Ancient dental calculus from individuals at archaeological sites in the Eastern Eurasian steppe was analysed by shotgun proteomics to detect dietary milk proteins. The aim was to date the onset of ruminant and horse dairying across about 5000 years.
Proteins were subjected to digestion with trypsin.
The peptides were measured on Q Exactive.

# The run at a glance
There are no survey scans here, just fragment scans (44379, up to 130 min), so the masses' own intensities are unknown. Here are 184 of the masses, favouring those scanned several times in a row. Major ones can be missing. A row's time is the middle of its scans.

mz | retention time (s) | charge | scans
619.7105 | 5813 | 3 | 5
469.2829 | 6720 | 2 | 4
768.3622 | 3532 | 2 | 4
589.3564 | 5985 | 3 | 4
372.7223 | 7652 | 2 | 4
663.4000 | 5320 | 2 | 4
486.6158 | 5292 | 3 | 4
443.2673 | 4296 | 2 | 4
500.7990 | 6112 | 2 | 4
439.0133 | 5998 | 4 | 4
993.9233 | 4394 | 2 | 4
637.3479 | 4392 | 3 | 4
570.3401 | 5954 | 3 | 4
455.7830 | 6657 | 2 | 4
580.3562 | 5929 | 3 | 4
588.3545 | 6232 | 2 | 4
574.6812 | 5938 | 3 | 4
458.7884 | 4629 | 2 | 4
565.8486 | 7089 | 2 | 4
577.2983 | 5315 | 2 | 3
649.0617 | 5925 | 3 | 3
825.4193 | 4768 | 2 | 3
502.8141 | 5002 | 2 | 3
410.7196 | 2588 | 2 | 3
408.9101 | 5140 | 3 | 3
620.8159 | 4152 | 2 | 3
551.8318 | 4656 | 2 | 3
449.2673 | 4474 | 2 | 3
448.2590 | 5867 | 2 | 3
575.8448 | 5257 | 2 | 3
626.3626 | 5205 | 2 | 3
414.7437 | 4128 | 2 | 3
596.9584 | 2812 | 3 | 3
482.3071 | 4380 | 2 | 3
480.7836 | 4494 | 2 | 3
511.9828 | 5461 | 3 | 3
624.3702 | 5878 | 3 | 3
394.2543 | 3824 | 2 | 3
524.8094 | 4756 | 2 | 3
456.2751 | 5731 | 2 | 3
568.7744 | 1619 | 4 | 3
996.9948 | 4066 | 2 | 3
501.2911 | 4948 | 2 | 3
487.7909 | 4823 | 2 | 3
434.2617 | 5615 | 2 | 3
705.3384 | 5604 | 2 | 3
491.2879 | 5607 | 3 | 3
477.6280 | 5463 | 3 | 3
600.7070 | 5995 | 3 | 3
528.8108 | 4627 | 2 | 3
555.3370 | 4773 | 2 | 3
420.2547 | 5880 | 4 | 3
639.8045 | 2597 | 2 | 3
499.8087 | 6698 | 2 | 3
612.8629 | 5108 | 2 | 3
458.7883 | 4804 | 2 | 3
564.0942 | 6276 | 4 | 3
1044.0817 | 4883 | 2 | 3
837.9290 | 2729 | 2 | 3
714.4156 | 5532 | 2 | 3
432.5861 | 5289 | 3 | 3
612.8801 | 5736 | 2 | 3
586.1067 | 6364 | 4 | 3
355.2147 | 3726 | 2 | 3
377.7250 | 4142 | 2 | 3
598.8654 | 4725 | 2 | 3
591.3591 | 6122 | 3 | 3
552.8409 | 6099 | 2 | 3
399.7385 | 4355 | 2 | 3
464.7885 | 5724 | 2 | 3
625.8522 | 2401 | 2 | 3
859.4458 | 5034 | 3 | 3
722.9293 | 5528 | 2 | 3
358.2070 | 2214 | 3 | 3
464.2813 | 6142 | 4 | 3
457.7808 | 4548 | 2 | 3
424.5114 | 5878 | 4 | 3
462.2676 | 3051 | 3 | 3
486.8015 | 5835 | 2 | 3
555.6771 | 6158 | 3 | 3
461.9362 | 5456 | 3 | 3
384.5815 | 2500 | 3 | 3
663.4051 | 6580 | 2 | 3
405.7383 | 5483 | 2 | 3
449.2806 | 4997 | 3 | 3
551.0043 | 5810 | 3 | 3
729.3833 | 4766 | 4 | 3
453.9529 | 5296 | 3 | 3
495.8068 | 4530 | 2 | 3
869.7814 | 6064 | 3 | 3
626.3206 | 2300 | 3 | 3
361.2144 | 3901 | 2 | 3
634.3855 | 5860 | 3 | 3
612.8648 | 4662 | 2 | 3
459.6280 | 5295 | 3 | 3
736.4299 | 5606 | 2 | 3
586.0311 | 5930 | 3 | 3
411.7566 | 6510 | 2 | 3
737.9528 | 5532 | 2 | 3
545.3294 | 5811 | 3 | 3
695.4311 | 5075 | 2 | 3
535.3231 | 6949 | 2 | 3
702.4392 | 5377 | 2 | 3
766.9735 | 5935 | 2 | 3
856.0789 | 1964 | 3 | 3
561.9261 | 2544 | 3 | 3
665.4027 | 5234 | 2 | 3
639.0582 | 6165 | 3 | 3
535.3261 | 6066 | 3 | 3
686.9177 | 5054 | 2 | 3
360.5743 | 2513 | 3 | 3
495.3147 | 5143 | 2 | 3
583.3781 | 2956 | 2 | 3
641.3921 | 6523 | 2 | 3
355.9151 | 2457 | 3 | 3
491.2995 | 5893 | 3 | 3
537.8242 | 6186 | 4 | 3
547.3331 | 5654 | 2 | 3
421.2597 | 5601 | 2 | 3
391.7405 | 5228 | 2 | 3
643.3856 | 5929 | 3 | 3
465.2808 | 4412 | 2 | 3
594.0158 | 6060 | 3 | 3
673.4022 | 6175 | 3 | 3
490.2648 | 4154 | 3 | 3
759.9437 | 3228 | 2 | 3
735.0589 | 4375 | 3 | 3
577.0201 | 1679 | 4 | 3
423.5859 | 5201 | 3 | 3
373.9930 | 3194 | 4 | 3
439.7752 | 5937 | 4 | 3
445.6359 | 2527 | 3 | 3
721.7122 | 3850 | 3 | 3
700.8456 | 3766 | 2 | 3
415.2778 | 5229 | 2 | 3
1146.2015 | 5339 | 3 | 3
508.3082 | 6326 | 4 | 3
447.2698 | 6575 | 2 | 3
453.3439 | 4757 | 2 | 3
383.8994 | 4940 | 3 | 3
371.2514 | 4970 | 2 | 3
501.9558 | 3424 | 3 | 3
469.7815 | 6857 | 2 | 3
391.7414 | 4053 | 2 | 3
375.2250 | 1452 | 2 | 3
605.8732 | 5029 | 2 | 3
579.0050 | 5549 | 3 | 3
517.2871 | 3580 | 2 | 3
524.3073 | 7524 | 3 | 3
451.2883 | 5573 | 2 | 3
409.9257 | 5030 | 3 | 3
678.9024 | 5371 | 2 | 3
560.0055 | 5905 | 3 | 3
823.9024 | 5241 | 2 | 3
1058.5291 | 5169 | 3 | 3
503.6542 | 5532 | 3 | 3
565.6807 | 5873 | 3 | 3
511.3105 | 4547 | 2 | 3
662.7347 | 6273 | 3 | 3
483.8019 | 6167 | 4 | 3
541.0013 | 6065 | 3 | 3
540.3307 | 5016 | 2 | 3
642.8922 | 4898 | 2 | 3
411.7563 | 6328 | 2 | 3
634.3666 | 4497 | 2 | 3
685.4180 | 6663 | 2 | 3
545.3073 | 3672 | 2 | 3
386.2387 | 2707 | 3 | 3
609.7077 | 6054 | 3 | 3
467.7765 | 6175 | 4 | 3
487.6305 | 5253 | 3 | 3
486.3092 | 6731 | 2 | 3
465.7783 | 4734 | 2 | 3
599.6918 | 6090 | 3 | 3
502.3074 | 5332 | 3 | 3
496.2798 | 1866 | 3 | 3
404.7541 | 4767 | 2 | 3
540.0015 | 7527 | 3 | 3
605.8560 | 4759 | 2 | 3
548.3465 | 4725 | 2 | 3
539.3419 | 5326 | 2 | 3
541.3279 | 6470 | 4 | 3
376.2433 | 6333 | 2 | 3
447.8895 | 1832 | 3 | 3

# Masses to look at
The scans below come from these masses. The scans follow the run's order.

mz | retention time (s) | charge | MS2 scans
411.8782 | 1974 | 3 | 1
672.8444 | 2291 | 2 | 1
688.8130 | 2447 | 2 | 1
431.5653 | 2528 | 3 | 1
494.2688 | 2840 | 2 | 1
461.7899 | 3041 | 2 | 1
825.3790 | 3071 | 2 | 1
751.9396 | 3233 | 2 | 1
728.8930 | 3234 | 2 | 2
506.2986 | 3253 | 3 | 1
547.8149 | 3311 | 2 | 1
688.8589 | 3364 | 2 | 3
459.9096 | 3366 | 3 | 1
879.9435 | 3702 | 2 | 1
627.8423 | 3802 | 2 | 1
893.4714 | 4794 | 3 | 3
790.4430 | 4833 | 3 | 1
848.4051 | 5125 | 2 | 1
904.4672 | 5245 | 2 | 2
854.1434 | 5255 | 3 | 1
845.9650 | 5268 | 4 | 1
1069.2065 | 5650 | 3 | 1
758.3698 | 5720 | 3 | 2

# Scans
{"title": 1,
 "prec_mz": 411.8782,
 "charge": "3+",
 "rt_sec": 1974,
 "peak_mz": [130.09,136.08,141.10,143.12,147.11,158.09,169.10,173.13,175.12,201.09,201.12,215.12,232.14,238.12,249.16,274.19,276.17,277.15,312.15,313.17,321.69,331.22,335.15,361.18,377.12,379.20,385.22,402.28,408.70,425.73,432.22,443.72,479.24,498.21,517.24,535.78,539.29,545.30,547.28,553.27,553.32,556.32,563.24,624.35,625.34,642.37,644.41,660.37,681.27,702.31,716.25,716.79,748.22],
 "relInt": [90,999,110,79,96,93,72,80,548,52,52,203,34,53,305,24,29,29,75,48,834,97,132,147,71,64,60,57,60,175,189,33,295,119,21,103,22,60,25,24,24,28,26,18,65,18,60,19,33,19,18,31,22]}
Fragment matches:
* 136.08 = Y immonium
* 158.09 = y(1)-NH3
* 175.12 = y(1)
* 201.09 = int. AE
* 249.16 = a(2)
* 277.15 = b(2)
* 312.15 = int. DPV
* 313.17 = y(5)-NH3²⁺
* 321.69 = y(5)²⁺
* 331.22 = y(2)
* 379.20 = y(6)²⁺
* 443.72 = y(7)²⁺
* 479.24 = y(8)²⁺
* 535.78 = y(9)²⁺
* 625.34 = y(5)-NH3
* 642.37 = y(5)
Rank 1: YLAEDPVN[Deamidated]RR
P(correct): 98%

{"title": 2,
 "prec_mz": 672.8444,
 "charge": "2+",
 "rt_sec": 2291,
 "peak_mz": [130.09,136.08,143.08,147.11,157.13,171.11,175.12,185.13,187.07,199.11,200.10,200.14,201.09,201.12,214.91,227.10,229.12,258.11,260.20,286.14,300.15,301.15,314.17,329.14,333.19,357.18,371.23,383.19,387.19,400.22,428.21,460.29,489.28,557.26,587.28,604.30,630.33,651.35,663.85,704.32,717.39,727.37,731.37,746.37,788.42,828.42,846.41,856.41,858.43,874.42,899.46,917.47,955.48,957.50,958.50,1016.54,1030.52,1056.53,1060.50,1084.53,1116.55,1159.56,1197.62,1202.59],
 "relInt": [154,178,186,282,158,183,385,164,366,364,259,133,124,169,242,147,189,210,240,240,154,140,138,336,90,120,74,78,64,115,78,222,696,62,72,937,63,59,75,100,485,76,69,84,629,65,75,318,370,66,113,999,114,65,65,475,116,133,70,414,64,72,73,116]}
Fragment matches:
* 143.08 = b(2)
* 157.13 = int. AI-CO
* 175.12 = y(1)
* 185.13 = int. AI
* 187.07 = int. GE
* 200.10 = b(3)
* 201.09 = int. EA
* 201.12 = int. VT
* 229.12 = int. EV
* 258.11 = int. AGE
* 286.14 = int. GEV
* 300.15 = int. VEA
* 301.15 = a(4)
* 314.17 = int. EAI
* 329.14 = b(4)
* 333.19 = y(3)
* 357.18 = int. AGEV
* 400.22 = a(5)
* 428.21 = b(5)
* 489.28 = y(5)
* 557.26 = b(6)
* 587.28 = y(6)-NH3
* 604.30 = y(6)
* 717.39 = y(7)
* 788.42 = y(8)
* 856.41 = b(9)
* 899.46 = y(9)-H2O
* 917.47 = y(9)
* 1016.54 = y(10)
* 1202.59 = y(12)
Rank 1: AAGEVEAIDGVTGR
P(correct): 99%

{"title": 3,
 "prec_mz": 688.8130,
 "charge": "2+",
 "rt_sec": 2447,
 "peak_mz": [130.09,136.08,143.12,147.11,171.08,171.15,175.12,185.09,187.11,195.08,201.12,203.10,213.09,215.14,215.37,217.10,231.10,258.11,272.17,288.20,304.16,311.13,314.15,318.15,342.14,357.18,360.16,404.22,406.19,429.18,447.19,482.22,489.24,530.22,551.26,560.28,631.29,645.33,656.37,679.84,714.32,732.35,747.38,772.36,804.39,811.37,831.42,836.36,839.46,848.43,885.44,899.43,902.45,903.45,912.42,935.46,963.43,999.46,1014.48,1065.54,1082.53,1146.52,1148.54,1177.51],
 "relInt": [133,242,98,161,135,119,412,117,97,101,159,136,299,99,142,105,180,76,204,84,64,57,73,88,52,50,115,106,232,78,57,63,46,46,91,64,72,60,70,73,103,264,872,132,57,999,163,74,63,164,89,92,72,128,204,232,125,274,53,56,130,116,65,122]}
Fragment matches:
* 136.08 = Y immonium
* 175.12 = y(1)
* 203.10 = a(2)
* 213.09 = b(2)-H2O
* 231.10 = b(2)
* 360.16 = b(3)-H2O
* 404.22 = y(4)
* 406.19 = y(7)²⁺
* 447.19 = b(4)-H2O
* 551.26 = y(5)
* 714.32 = y(6)
* 747.38 = y(7)-CH4SO
* 811.37 = y(7)
* 848.43 = y(8)-CH4SO
* 912.42 = y(8)
* 935.46 = y(9)-CH4SO
* 999.46 = y(9)
* 1082.53 = y(10)-CH4SO
* 1146.52 = y(10)
Rank 1: ETFSTPYM[Oxidation]AASR
P(correct): 99%

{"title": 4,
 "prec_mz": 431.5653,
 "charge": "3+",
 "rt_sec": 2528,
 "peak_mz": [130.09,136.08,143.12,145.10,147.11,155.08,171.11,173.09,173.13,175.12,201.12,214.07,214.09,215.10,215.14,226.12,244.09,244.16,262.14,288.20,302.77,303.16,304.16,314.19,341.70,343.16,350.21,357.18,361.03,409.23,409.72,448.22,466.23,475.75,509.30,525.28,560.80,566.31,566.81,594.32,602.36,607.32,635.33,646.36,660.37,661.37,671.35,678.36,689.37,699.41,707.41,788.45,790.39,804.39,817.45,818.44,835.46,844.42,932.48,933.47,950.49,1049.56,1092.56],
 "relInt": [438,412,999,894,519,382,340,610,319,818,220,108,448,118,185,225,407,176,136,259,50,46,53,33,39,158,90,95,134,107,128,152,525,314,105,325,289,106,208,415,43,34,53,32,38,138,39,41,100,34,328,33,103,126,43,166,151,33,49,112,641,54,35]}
Fragment matches:
* 130.09 = y(1)-NH3
* 143.12 = int. AV-CO
* 145.10 = a(2)
* 147.11 = y(1)
* 155.08 = b(2)-H2O
* 171.11 = int. AV
* 173.09 = b(2)
* 215.10 = int. VD
* 226.12 = b(3)-H2O
* 244.09 = int. DQ
* 262.14 = y(2)
* 343.16 = int. VDQ
* 357.18 = int. DQI
* 409.23 = y(7)-H2O²⁺
* 409.72 = y(7)-NH3²⁺
* 448.22 = y(4)-H2O
* 466.23 = y(4)
* 475.75 = y(8)²⁺
* 525.28 = y(9)²⁺
* 560.80 = y(10)²⁺
* 594.32 = y(5)
* 707.41 = y(6)
* 817.45 = y(7)-H2O
* 818.44 = y(7)-NH3
* 835.46 = y(7)
* 932.48 = y(8)-H2O
* 933.47 = y(8)-NH3
* 950.49 = y(8)
* 1049.56 = y(9)
Rank 1: ATAVDQIKGFDK
P(correct): 99%

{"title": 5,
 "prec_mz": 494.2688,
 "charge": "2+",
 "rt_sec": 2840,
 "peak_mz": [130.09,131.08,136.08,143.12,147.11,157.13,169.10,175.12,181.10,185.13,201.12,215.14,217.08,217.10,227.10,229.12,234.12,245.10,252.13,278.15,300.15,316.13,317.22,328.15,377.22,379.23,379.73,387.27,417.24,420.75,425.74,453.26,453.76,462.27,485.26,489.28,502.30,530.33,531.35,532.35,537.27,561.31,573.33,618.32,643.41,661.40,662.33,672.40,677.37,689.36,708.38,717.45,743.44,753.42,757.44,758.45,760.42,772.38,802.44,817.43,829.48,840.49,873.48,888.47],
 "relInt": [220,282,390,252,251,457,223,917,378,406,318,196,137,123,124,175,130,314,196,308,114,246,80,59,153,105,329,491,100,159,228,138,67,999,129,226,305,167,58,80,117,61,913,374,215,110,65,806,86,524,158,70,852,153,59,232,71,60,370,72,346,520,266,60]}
Fragment matches:
* 175.12 = y(1)
* 181.10 = b(2)-CH4SO
* 217.10 = a(2)
* 245.10 = b(2)
* 252.13 = b(3)-CH4SO
* 300.15 = int. ADL
* 316.13 = b(3)
* 387.27 = y(3)
* 420.75 = y(8)²⁺
* 462.27 = precursor-CH4SO²⁺
* 485.26 = precursor-H2O²⁺
* 502.30 = y(4)
* 537.27 = b(6)-CH4SO
* 573.33 = y(5)
* 672.40 = y(6)
* 743.44 = y(7)
* 840.49 = y(8)
Rank 1: M[Oxidation]PAVADLVR
P(correct): 99%

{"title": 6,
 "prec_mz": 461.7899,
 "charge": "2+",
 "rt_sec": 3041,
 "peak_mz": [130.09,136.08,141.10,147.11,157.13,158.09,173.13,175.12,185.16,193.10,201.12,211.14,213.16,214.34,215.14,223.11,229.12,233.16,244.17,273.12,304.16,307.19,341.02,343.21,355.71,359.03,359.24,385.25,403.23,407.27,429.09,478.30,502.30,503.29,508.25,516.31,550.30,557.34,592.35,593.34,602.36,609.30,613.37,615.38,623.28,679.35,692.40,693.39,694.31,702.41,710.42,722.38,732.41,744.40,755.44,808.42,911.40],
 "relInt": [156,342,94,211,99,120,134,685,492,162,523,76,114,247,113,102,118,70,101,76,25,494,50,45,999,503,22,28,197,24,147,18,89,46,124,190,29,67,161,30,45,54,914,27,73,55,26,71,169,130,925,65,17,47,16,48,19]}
Fragment matches:
* 158.09 = y(1)-NH3
* 175.12 = y(1)
* 185.16 = a(2)
* 201.12 = int. VE-CO
* 211.14 = int. IP
* 213.16 = b(2)
* 229.12 = int. VE
* 304.16 = y(2)
* 307.19 = y(5)²⁺
* 355.71 = y(6)²⁺
* 403.23 = y(3)
* 407.27 = b(4)
* 516.31 = y(4)
* 613.37 = y(5)
* 692.40 = y(6)-H2O
* 693.39 = y(6)-NH3
* 710.42 = y(6)
Rank 1: VIPPLVER
P(correct): 95%

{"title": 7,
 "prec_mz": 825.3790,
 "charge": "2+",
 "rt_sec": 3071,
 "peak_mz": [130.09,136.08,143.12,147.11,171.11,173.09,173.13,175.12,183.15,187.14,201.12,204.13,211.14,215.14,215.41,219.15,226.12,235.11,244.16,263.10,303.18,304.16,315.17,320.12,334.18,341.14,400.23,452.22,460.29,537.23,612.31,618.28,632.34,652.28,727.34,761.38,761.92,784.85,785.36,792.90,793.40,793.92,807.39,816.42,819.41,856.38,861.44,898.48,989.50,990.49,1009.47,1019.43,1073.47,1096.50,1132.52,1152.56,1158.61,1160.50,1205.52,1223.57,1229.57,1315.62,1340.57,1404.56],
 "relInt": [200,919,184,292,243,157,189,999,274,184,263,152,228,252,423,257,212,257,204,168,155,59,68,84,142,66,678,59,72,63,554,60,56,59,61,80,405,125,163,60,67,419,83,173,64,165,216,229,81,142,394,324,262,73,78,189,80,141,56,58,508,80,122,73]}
Fragment matches:
* 136.08 = Y immonium
* 175.12 = y(1)
* 235.11 = a(2)
* 263.10 = b(2)
* 303.18 = y(2)
* 320.12 = b(3)
* 341.14 = int. DPQ
* 400.23 = y(3)
* 612.31 = y(5)
* 618.28 = int. PLYED
* 727.34 = y(6)
* 856.38 = y(7)
* 1019.43 = y(8)
* 1132.52 = y(9)
* 1229.57 = y(10)
Rank 1: FDGTPLYEDPDPQR
P(correct): 99%

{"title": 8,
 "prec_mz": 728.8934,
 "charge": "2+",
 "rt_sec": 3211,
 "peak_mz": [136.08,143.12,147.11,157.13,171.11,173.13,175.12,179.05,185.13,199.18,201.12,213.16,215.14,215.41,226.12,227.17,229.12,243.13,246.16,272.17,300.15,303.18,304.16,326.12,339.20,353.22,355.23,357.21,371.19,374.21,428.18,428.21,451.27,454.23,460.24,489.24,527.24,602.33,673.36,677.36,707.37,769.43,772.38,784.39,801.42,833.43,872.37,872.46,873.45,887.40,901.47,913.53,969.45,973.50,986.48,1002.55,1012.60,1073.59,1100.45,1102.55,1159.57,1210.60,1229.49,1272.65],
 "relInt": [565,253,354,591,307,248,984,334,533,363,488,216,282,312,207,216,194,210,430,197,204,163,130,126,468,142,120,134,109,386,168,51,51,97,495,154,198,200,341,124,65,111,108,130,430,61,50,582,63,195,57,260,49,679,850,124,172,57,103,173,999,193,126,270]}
Fragment matches:
* 143.12 = int. IG-CO
* 157.13 = a(2)
* 171.11 = int. IG
* 175.12 = y(1)
* 185.13 = b(2)
* 199.18 = int. II-CO
* 201.12 = int. LD-CO
* 227.17 = int. II
* 229.12 = int. LD
* 246.16 = y(2)
* 300.15 = int. IGE
* 303.18 = y(3)
* 355.23 = b(4)
* 371.19 = int. ALDA
* 374.21 = y(4)
* 428.21 = int. QALD
* 489.24 = y(5)
* 602.33 = y(6)
* 673.36 = y(7)
* 784.39 = y(8)-NH3
* 801.42 = y(8)
* 872.46 = y(9)
* 973.50 = y(10)
* 1102.55 = y(11)
* 1159.57 = y(12)
* 1272.65 = y(13)
Rank 1: AIIGETAQALDAGAR
P(correct): 99%

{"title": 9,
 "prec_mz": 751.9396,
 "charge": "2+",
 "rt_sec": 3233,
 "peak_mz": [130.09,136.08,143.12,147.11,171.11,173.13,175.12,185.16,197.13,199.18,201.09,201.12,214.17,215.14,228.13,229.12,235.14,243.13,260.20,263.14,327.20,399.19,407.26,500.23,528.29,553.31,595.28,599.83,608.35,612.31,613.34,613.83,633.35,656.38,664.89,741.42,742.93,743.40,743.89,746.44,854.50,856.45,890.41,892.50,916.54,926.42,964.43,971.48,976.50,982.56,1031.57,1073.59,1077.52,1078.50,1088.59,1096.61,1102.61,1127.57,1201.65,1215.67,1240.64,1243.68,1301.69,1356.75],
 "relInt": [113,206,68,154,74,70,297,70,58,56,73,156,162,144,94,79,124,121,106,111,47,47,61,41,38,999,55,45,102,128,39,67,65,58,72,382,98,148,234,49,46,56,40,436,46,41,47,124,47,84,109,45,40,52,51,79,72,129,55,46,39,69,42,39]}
Fragment matches:
* 130.09 = y(1)-NH3
* 147.11 = y(1)
* 215.14 = a(2)
* 243.13 = b(2)
* 260.20 = y(2)
* 407.26 = y(3)
* 613.34 = b(10)-H2O²⁺
* 613.83 = b(10)-NH3²⁺
* 741.42 = b(6)
* 742.93 = precursor-H2O²⁺
* 854.50 = b(7)
* 982.56 = b(8)
* 1096.61 = b(9)
* 1243.68 = b(10)
* 1356.75 = b(11)
Rank 1: ELVRKDLQNFLK
P(correct): 99%

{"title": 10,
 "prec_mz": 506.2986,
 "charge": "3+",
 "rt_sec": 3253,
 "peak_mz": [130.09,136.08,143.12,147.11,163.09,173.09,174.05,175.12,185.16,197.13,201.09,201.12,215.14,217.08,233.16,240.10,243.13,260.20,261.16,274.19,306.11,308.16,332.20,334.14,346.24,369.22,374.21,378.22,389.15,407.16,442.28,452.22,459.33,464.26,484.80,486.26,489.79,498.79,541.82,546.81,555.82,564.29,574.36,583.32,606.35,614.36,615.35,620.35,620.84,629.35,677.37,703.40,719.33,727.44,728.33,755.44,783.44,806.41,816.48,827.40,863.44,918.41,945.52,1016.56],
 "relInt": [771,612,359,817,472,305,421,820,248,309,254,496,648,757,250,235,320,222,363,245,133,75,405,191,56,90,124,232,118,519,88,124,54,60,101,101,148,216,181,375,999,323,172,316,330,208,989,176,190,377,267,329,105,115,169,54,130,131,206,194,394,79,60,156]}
Compared with scan 9, this peptide measures about 14.01 Da heavier. Recurring here: scan 9's b(2), y(1) and y(2). Shifted by that mass: scan 9's b(6) to 755.44.
Fragment matches:
* 130.09 = y(1)-NH3
* 147.11 = y(1)
* 215.14 = a(2)
* 243.13 = b(2)
* 260.20 = y(2)
* 261.16 = y(4)²⁺
* 369.22 = b(6)-H2O²⁺
* 378.22 = b(6)²⁺
* 489.79 = b(8)-H2O²⁺
* 498.79 = b(8)²⁺
* 546.81 = b(9)-H2O²⁺
* 555.82 = b(9)²⁺
* 620.35 = b(10)-H2O²⁺
* 620.84 = b(10)-NH3²⁺
* 629.35 = b(10)²⁺
* 727.44 = a(6)
* 755.44 = b(6)
Rank 1: ELVRKD[Methyl]LQNFLK
P(correct): 55%
Could also be: ELVR[Methyl]KDLQNFLK (confidence 15%); ELVRK[Methyl]DLQNFLK (confidence 15%)
Positional isomers that this scan does not fully resolve.

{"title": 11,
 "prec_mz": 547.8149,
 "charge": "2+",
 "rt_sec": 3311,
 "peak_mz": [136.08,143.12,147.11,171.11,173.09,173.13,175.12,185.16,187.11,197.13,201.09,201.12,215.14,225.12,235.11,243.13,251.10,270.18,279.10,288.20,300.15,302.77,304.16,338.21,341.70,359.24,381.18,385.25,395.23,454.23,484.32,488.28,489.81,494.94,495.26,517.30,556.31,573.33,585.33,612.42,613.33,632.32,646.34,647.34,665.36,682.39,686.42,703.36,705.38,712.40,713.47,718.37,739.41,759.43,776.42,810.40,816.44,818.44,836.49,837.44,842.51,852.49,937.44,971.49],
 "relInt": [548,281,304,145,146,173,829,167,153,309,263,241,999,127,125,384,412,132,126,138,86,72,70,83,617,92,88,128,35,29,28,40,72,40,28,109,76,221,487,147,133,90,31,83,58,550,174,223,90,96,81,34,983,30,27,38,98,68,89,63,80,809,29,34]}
Fragment matches:
* 143.12 = int. LG-CO
* 171.11 = int. LG
* 175.12 = y(1)
* 215.14 = a(2)
* 225.12 = b(2)-H2O
* 243.13 = b(2)
* 338.21 = b(3)-H2O
* 341.70 = y(6)²⁺
* 359.24 = y(3)
* 381.18 = int. GPPE
* 395.23 = b(4)-H2O
* 488.28 = y(4)
* 585.33 = y(5)
* 665.36 = y(6)-NH3
* 682.39 = y(6)
* 718.37 = b(7)-H2O
* 739.41 = y(7)
* 852.49 = y(8)
Rank 1: EILGPPEIAR
P(correct): 99%

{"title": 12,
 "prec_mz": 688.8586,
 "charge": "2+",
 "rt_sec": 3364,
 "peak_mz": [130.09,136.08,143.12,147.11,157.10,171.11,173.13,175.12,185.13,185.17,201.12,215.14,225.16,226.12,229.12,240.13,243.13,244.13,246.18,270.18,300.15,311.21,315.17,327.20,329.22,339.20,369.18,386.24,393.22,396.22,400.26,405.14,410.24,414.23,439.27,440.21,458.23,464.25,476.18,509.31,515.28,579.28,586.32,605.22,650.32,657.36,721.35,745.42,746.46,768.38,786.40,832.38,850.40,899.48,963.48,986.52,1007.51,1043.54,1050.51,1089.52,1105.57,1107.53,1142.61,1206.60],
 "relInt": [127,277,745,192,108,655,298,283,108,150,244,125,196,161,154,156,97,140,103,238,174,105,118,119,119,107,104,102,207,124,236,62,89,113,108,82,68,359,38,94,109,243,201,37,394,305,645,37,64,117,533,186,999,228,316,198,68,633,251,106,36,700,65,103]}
Fragment matches:
* 130.09 = y(1)-NH3
* 143.12 = a(2)
* 147.11 = y(1)
* 157.10 = int. VG
* 171.11 = b(2)
* 173.13 = int. SI-CO
* 201.12 = int. SI
* 215.14 = int. IE-CO
* 226.12 = int. VGS-H2O
* 243.13 = int. IE
* 244.13 = int. VGS
* 246.18 = y(2)
* 270.18 = b(3)
* 327.20 = b(4)
* 329.22 = y(3)-CH4SO
* 386.24 = a(5)
* 393.22 = y(3)
* 396.22 = b(5)-H2O
* 400.26 = y(4)-CH4SO
* 405.14 = int. ADAM[Oxidation]
* 414.23 = b(5)
* 464.25 = y(4)
* 509.31 = b(6)-H2O
* 515.28 = y(5)-CH4SO
* 579.28 = y(5)
* 586.32 = y(6)-CH4SO
* 650.32 = y(6)
* 657.36 = y(7)-CH4SO
* 721.35 = y(7)
* 786.40 = y(8)-CH4SO
* 832.38 = y(8)-H2O
* 850.40 = y(8)
* 899.48 = y(9)-CH4SO
* 963.48 = y(9)
* 986.52 = y(10)-CH4SO
* 1043.54 = y(11)-CH4SO
* 1050.51 = y(10)
* 1089.52 = y(11)-H2O
* 1107.53 = y(11)
* 1142.61 = y(12)-CH4SO
* 1206.60 = y(12)
Rank 1: GLVGSIEAADAM[Oxidation]VK
P(correct): 99%

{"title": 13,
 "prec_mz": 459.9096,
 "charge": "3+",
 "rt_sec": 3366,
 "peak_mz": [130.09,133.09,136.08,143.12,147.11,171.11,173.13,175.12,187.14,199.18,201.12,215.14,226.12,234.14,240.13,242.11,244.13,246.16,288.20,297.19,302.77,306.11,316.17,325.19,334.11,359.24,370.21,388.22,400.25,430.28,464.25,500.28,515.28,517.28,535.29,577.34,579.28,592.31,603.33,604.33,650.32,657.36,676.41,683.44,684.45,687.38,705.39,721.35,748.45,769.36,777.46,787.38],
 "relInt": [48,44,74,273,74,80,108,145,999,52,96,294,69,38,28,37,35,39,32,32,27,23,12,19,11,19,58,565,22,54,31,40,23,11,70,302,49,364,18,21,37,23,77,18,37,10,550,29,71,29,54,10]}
Fragment matches:
* 130.09 = y(1)-NH3
* 143.12 = a(2)
* 147.11 = y(1)
* 171.11 = b(2)
* 400.25 = y(4)-CH4SO
* 464.25 = y(4)
* 515.28 = y(5)-CH4SO
* 579.28 = y(5)
* 650.32 = y(6)
* 657.36 = y(7)-CH4SO
* 721.35 = y(7)
Rank 1: GLVGSIEAADAM[Oxidation]VK selected as M+1
P(correct): 80%
Could also be: other (confidence 20%)

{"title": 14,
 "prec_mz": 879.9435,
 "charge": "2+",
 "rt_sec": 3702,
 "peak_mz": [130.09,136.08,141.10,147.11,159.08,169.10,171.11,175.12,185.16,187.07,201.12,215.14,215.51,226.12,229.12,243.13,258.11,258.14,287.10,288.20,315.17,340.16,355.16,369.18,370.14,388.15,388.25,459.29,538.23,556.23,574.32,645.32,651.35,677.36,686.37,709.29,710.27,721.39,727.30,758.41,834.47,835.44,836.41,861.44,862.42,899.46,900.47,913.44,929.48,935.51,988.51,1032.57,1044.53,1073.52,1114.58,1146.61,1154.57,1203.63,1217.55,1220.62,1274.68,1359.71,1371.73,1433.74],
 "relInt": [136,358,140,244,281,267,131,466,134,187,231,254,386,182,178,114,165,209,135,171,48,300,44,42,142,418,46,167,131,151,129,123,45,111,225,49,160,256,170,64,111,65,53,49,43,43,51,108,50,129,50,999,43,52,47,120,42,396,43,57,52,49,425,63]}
Fragment matches:
* 130.09 = y(1)-NH3
* 141.10 = int. PA-CO
* 147.11 = y(1)
* 159.08 = b(2)
* 169.10 = int. PA
* 187.07 = int. DA
* 215.14 = int. TL
* 226.12 = int. PAG
* 258.14 = y(2)-NH3
* 287.10 = int. GGGD
* 340.16 = int. PAGN
* 370.14 = b(5)-H2O
* 388.15 = b(5)
* 388.25 = y(3)
* 459.29 = y(4)
* 538.23 = b(7)-H2O
* 556.23 = b(7)
* 574.32 = y(5)
* 645.32 = int. PTLFDA
* 677.36 = y(13)-H2O²⁺
* 686.37 = y(13)²⁺
* 709.29 = b(9)-H2O
* 710.27 = b(9)-NH3
* 721.39 = y(6)
* 727.30 = b(9)
* 834.47 = y(7)
* 935.51 = y(8)
* 1032.57 = y(9)
* 1146.61 = y(10)
* 1203.63 = y(11)
* 1274.68 = y(12)
* 1371.73 = y(13)
Rank 1: TGGGDPAGNPTLFDAIQK
P(correct): 90%

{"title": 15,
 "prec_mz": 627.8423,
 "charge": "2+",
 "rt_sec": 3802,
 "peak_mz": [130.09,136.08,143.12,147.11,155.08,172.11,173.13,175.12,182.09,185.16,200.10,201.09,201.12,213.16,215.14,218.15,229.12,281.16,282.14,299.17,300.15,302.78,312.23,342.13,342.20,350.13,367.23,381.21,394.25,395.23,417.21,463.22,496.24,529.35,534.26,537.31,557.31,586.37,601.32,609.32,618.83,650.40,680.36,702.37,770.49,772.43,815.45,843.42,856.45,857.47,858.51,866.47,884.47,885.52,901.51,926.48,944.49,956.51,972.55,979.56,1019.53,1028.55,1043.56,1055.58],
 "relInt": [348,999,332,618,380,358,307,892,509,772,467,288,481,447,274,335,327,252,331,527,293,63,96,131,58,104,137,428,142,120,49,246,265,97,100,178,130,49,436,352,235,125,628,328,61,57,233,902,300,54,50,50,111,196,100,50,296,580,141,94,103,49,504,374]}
Fragment matches:
* 130.09 = y(1)-NH3
* 136.08 = Y immonium
* 147.11 = y(1)
* 172.11 = a(2)
* 182.09 = b(2)-H2O
* 185.16 = int. VL-CO
* 200.10 = b(2)
* 201.12 = y(2)-NH3
* 213.16 = int. VL
* 218.15 = y(2)
* 229.12 = int. LD
* 281.16 = b(3)-H2O
* 282.14 = b(3)-NH3
* 299.17 = b(3)
* 300.15 = int. ALD
* 350.13 = int. DYA
* 381.21 = y(3)
* 394.25 = b(4)-H2O
* 395.23 = b(4)-NH3
* 463.22 = int. YALD
* 496.24 = y(4)
* 557.31 = b(5)-H2O
* 609.32 = y(5)
* 618.83 = precursor-H2O²⁺
* 680.36 = y(6)
* 843.42 = y(7)
* 856.45 = b(8)-H2O
* 956.51 = y(8)
* 1019.53 = b(9)-H2O
* 1055.58 = y(9)
Rank 1: QAVLYALDYAK
P(correct): 99%

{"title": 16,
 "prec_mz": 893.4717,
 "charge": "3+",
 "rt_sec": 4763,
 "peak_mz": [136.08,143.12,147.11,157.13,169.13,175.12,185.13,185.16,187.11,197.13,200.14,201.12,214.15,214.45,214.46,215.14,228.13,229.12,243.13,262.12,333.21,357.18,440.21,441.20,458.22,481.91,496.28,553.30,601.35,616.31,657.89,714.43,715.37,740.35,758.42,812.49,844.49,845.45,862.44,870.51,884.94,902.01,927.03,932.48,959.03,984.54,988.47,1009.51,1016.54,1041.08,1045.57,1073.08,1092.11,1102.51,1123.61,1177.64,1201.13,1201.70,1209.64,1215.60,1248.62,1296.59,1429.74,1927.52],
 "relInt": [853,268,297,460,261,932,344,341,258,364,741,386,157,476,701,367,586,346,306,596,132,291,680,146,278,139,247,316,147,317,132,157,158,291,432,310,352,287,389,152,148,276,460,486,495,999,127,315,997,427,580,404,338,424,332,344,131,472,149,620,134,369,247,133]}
Fragment matches:
* 157.13 = a(2)
* 175.12 = y(1)
* 185.13 = b(2)
* 616.31 = y(5)
* 715.37 = y(6)
* 862.44 = y(7)
* 932.48 = y(16)²⁺
* 1009.51 = y(8)
* 1296.59 = y(11)
Rank 1: ALTDKIGDKVQLVGDDFFVTNPER selected as M+1
P(correct): 90%

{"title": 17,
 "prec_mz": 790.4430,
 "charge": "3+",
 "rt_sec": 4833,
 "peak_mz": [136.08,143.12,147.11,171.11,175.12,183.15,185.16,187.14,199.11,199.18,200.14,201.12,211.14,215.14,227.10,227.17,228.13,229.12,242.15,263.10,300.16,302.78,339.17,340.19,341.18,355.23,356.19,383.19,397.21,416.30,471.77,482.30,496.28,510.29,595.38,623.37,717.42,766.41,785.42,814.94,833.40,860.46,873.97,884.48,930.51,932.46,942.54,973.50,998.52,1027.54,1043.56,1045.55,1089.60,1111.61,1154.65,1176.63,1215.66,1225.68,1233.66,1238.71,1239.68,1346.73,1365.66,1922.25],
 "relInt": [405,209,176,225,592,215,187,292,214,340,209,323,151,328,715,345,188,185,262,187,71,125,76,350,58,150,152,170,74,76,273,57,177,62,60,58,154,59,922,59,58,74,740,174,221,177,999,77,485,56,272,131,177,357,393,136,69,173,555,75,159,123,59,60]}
Fragment matches:
* 143.12 = a(2)
* 147.11 = y(1)
* 171.11 = b(2)
* 200.14 = y(3)-NH3²⁺
* 300.16 = int. PTT
* 340.19 = int. LPE
* 397.21 = int. GLPE
* 416.30 = y(3)
* 471.77 = y(8)²⁺
* 482.30 = a(5)
* 510.29 = b(5)
* 595.38 = a(6)
* 623.37 = b(6)
* 717.42 = y(6)
* 766.41 = y(14)-NH3²⁺
* 873.97 = y(16)²⁺
* 930.51 = y(17)²⁺
* 942.54 = y(8)
* 1043.56 = y(19)²⁺
* 1089.60 = y(9)
* 1176.63 = y(10)
* 1215.66 = y(11)-H2O
* 1233.66 = y(11)
* 1346.73 = y(12)
Rank 1: LGLPELPTTTIGSFPQTAEIRK
P(correct): 99%

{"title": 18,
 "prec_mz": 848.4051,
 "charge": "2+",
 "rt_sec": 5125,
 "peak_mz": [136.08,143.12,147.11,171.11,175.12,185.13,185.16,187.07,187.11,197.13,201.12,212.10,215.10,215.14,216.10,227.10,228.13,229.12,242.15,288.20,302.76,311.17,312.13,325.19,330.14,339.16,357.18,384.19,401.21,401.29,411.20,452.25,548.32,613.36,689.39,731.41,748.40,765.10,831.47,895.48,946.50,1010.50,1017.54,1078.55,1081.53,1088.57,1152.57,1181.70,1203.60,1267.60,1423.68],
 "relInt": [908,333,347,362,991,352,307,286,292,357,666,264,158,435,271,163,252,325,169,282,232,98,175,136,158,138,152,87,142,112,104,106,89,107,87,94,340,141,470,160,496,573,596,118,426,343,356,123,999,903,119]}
Fragment matches:
* 175.12 = y(1)
* 216.10 = b(3)
* 288.20 = y(2)
* 312.13 = b(5)-H2O
* 330.14 = b(5)
* 357.18 = int. VDAA
* 401.29 = y(3)
* 411.20 = b(6)-H2O
* 548.32 = y(4)
* 613.36 = y(5)-CH4SO
* 748.40 = y(6)
* 831.47 = y(7)-CH4SO
* 895.48 = y(7)
* 946.50 = y(8)-CH4SO
* 1010.50 = y(8)
* 1017.54 = y(9)-CH4SO
* 1081.53 = y(9)
* 1088.57 = y(10)-CH4SO
* 1152.57 = y(10)
* 1203.60 = y(11)-CH4SO
* 1267.60 = y(11)
* 1423.68 = y(13)
Rank 1: SGAGGVDAADFAEM[Oxidation]LLR
P(correct): 99%

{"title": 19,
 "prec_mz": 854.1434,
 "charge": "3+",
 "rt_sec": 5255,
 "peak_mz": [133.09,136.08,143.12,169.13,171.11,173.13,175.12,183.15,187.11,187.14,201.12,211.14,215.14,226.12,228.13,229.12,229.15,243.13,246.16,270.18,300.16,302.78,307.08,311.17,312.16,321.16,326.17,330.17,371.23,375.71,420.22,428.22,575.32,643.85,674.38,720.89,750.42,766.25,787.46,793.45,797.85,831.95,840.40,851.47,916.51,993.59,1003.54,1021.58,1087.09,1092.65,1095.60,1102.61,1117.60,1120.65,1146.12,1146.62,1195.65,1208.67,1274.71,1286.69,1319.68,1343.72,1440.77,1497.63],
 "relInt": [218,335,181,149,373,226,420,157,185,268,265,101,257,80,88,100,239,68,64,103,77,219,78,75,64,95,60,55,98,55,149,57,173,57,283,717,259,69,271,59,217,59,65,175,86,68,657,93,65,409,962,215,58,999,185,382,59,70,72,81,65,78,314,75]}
Fragment matches:
* 143.12 = a(2)
* 171.11 = b(2)
* 173.13 = int. VT-CO
* 175.12 = y(1)
* 187.11 = int. SV
* 201.12 = int. VT
* 215.14 = int. EL-CO
* 229.12 = int. VE
* 243.13 = int. EL
* 246.16 = y(2)
* 270.18 = b(3)
* 312.16 = int. SEL-H2O
* 330.17 = int. SEL
* 371.23 = b(4)
* 575.32 = y(5)
* 643.85 = y(12)²⁺
* 674.38 = y(6)
* 720.89 = y(14)²⁺
* 787.46 = y(7)
* 916.51 = y(8)
* 993.59 = a(11)
* 1003.54 = y(9)
* 1021.58 = b(11)
* 1087.09 = y(22)-NH3²⁺
* 1092.65 = a(12)
* 1095.60 = y(22)²⁺
* 1102.61 = y(10)
* 1120.65 = b(12)
* 1146.12 = y(23)²⁺
* 1146.62 = y(23)²⁺+i
* 1195.65 = y(24)²⁺
* 1274.71 = b(14)
* 1286.69 = y(12)
* 1343.72 = y(13)
* 1440.77 = y(14)
Rank 1: VAVTPPSRGGVVPGPSVSELVESLAR
P(correct): 99%

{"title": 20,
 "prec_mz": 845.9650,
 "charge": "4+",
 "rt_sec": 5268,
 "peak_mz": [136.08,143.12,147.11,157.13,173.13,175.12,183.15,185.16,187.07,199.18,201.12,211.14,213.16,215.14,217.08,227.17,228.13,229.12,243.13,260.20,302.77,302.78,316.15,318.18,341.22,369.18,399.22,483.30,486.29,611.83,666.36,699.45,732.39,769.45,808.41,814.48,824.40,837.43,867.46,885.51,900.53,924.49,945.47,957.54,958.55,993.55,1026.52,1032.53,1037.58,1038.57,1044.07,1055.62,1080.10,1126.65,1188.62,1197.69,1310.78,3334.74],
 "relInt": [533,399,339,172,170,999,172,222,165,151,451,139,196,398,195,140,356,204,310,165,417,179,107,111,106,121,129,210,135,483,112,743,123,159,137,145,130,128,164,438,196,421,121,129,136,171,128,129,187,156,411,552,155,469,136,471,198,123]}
Fragment matches:
* 136.08 = Y immonium
* 173.13 = int. VT-CO
* 175.12 = y(1)
* 183.15 = int. LP-CO
* 187.07 = int. GE
* 199.18 = int. LL-CO
* 201.12 = int. VT
* 211.14 = int. LP
* 227.17 = int. LL
* 228.13 = int. NL
* 341.22 = y(6)-H2O²⁺
* 399.22 = y(7)-NH3²⁺
* 483.30 = b(4)
* 611.83 = b(12)²⁺
* 699.45 = y(6)
* 769.45 = y(15)²⁺
* 814.48 = y(7)
* 867.46 = b(8)
* 885.51 = y(8)
* 900.53 = y(17)²⁺
* 924.49 = b(9)
* 993.55 = y(19)²⁺
* 1026.52 = b(20)-H2O²⁺
* 1037.58 = b(10)
* 1044.07 = y(20)²⁺
* 1055.62 = y(10)
* 1126.65 = y(11)
* 1197.69 = y(12)
* 1310.78 = y(13)
Rank 1: VRNLPTGEGLNAATGEYVNLLAAGIADPVKVTR selected as M+1
P(correct): 99%

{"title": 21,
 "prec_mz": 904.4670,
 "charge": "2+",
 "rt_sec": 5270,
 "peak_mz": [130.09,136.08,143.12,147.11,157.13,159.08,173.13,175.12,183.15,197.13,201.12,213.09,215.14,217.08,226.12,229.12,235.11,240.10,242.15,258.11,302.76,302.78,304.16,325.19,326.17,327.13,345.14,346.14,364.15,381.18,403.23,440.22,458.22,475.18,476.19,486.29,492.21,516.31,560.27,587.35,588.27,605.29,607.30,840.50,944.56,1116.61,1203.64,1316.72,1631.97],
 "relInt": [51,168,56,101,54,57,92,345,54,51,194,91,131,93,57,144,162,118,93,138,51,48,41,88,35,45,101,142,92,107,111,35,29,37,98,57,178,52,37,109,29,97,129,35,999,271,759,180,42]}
Fragment matches:
* 173.13 = int. IS-CO
* 175.12 = y(1)
* 201.12 = int. IS
* 213.09 = int. DP
* 217.08 = int. SE
* 229.12 = int. VE
* 235.11 = b(2)
* 240.10 = int. EQ-H2O
* 242.15 = int. QI
* 258.11 = int. EQ
* 304.16 = y(2)
* 327.13 = int. SEQ-H2O
* 345.14 = int. SEQ
* 346.14 = b(3)-H2O
* 364.15 = b(3)
* 403.23 = y(3)
* 458.22 = int. SEQI
* 475.18 = b(4)-NH3
* 492.21 = b(4)
* 516.31 = y(4)
* 587.35 = y(5)
* 588.27 = b(5)-NH3
* 605.29 = b(5)
* 944.56 = y(8)
* 1116.61 = y(10)
* 1203.64 = y(11)
* 1316.72 = y(12)
Rank 1: FSEQISGDPFIALVER
P(correct): 99%

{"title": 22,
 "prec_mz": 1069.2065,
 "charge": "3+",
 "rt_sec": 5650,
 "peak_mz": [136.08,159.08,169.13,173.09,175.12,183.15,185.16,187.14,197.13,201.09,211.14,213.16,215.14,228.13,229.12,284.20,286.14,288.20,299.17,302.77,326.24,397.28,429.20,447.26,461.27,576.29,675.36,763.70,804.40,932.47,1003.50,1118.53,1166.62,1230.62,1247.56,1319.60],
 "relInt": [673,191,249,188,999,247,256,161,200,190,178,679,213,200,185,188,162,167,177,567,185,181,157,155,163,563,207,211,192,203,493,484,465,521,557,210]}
Fragment matches:
* 136.08 = Y immonium
* 159.08 = int. GT
* 173.09 = int. TA
* 175.12 = y(1)
* 183.15 = int. PI-CO
* 185.16 = a(2)
* 201.09 = int. AE
* 211.14 = int. PI
* 213.16 = b(2)
* 229.12 = int. EV
* 284.20 = int. VIA
* 288.20 = y(2)
* 326.24 = b(3)
* 397.28 = b(4)
* 576.29 = y(5)
* 675.36 = y(6)
* 804.40 = y(7)
* 932.47 = y(8)
* 1003.50 = y(9)
* 1118.53 = y(10)
* 1247.56 = y(11)
Rank 1: IVIAYEPIWAIGTGETATAEDAQEVC[Carbamidomethyl]GAIR selected as M+1
P(correct): 90%

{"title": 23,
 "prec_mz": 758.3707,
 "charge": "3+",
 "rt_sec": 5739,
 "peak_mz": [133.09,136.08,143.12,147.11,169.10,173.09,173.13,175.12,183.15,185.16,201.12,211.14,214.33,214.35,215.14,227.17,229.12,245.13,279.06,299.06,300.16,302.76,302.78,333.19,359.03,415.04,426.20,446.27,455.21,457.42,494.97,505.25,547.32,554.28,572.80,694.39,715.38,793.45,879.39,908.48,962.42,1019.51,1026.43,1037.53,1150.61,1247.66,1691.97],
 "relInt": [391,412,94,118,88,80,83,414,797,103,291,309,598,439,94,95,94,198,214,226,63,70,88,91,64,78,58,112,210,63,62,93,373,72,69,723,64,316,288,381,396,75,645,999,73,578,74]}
Fragment matches:
* 175.12 = y(1)
* 183.15 = int. PI-CO
* 211.14 = int. PI
* 215.14 = int. TI
* 245.13 = int. PF
* 279.06 = b(2)
* 333.19 = y(3)
* 446.27 = y(4)
* 455.21 = int. PIED
* 505.25 = int. PFLM[Oxidation]
* 547.32 = y(5)
* 554.28 = int. PIEDV
* 694.39 = y(6)
* 715.38 = int. PFLM[Oxidation]PI
* 793.45 = y(7)
* 879.39 = b(7)
* 908.48 = y(8)
* 962.42 = b(8)-CH4SO
* 1019.51 = y(9)-H2O
* 1026.43 = b(8)
* 1037.53 = y(9)
* 1150.61 = y(10)
* 1247.66 = y(11)
Rank 1: DM[Dioxidation]DKPFLM[Oxidation]PIEDVFTITGR
P(correct): 85%
Could also be: other (confidence 15%)

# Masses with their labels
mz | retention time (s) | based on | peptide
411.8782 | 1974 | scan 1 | YLAEDPVN[Deamidated]RR
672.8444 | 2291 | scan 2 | AAGEVEAIDGVTGR
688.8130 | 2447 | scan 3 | ETFSTPYM[Oxidation]AASR
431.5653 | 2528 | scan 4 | ATAVDQIKGFDK
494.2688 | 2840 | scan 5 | M[Oxidation]PAVADLVR
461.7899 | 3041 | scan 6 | VIPPLVER
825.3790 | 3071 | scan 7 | FDGTPLYEDPDPQR
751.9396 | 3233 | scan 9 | ELVRKDLQNFLK
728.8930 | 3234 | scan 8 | AIIGETAQALDAGAR
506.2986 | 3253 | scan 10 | ELVRKD[Methyl]LQNFLK (site uncertain)
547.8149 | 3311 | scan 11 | EILGPPEIAR
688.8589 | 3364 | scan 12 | GLVGSIEAADAM[Oxidation]VK
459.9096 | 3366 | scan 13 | GLVGSIEAADAM[Oxidation]VK selected as M+1 (uncertain)
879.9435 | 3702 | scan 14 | TGGGDPAGNPTLFDAIQK
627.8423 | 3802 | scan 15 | QAVLYALDYAK
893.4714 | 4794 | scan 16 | ALTDKIGDKVQLVGDDFFVTNPER selected as M+1
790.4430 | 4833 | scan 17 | LGLPELPTTTIGSFPQTAEIRK
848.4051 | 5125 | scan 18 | SGAGGVDAADFAEM[Oxidation]LLR
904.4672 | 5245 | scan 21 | FSEQISGDPFIALVER
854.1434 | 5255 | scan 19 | VAVTPPSRGGVVPGPSVSELVESLAR
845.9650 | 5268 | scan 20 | VRNLPTGEGLNAATGEYVNLLAAGIADPVKVTR selected as M+1
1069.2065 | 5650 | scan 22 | IVIAYEPIWAIGTGETATAEDAQEVC[Carbamidomethyl]GAIR selected as M+1
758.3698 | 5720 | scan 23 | DM[Dioxidation]DKPFLM[Oxidation]PIEDVFTITGR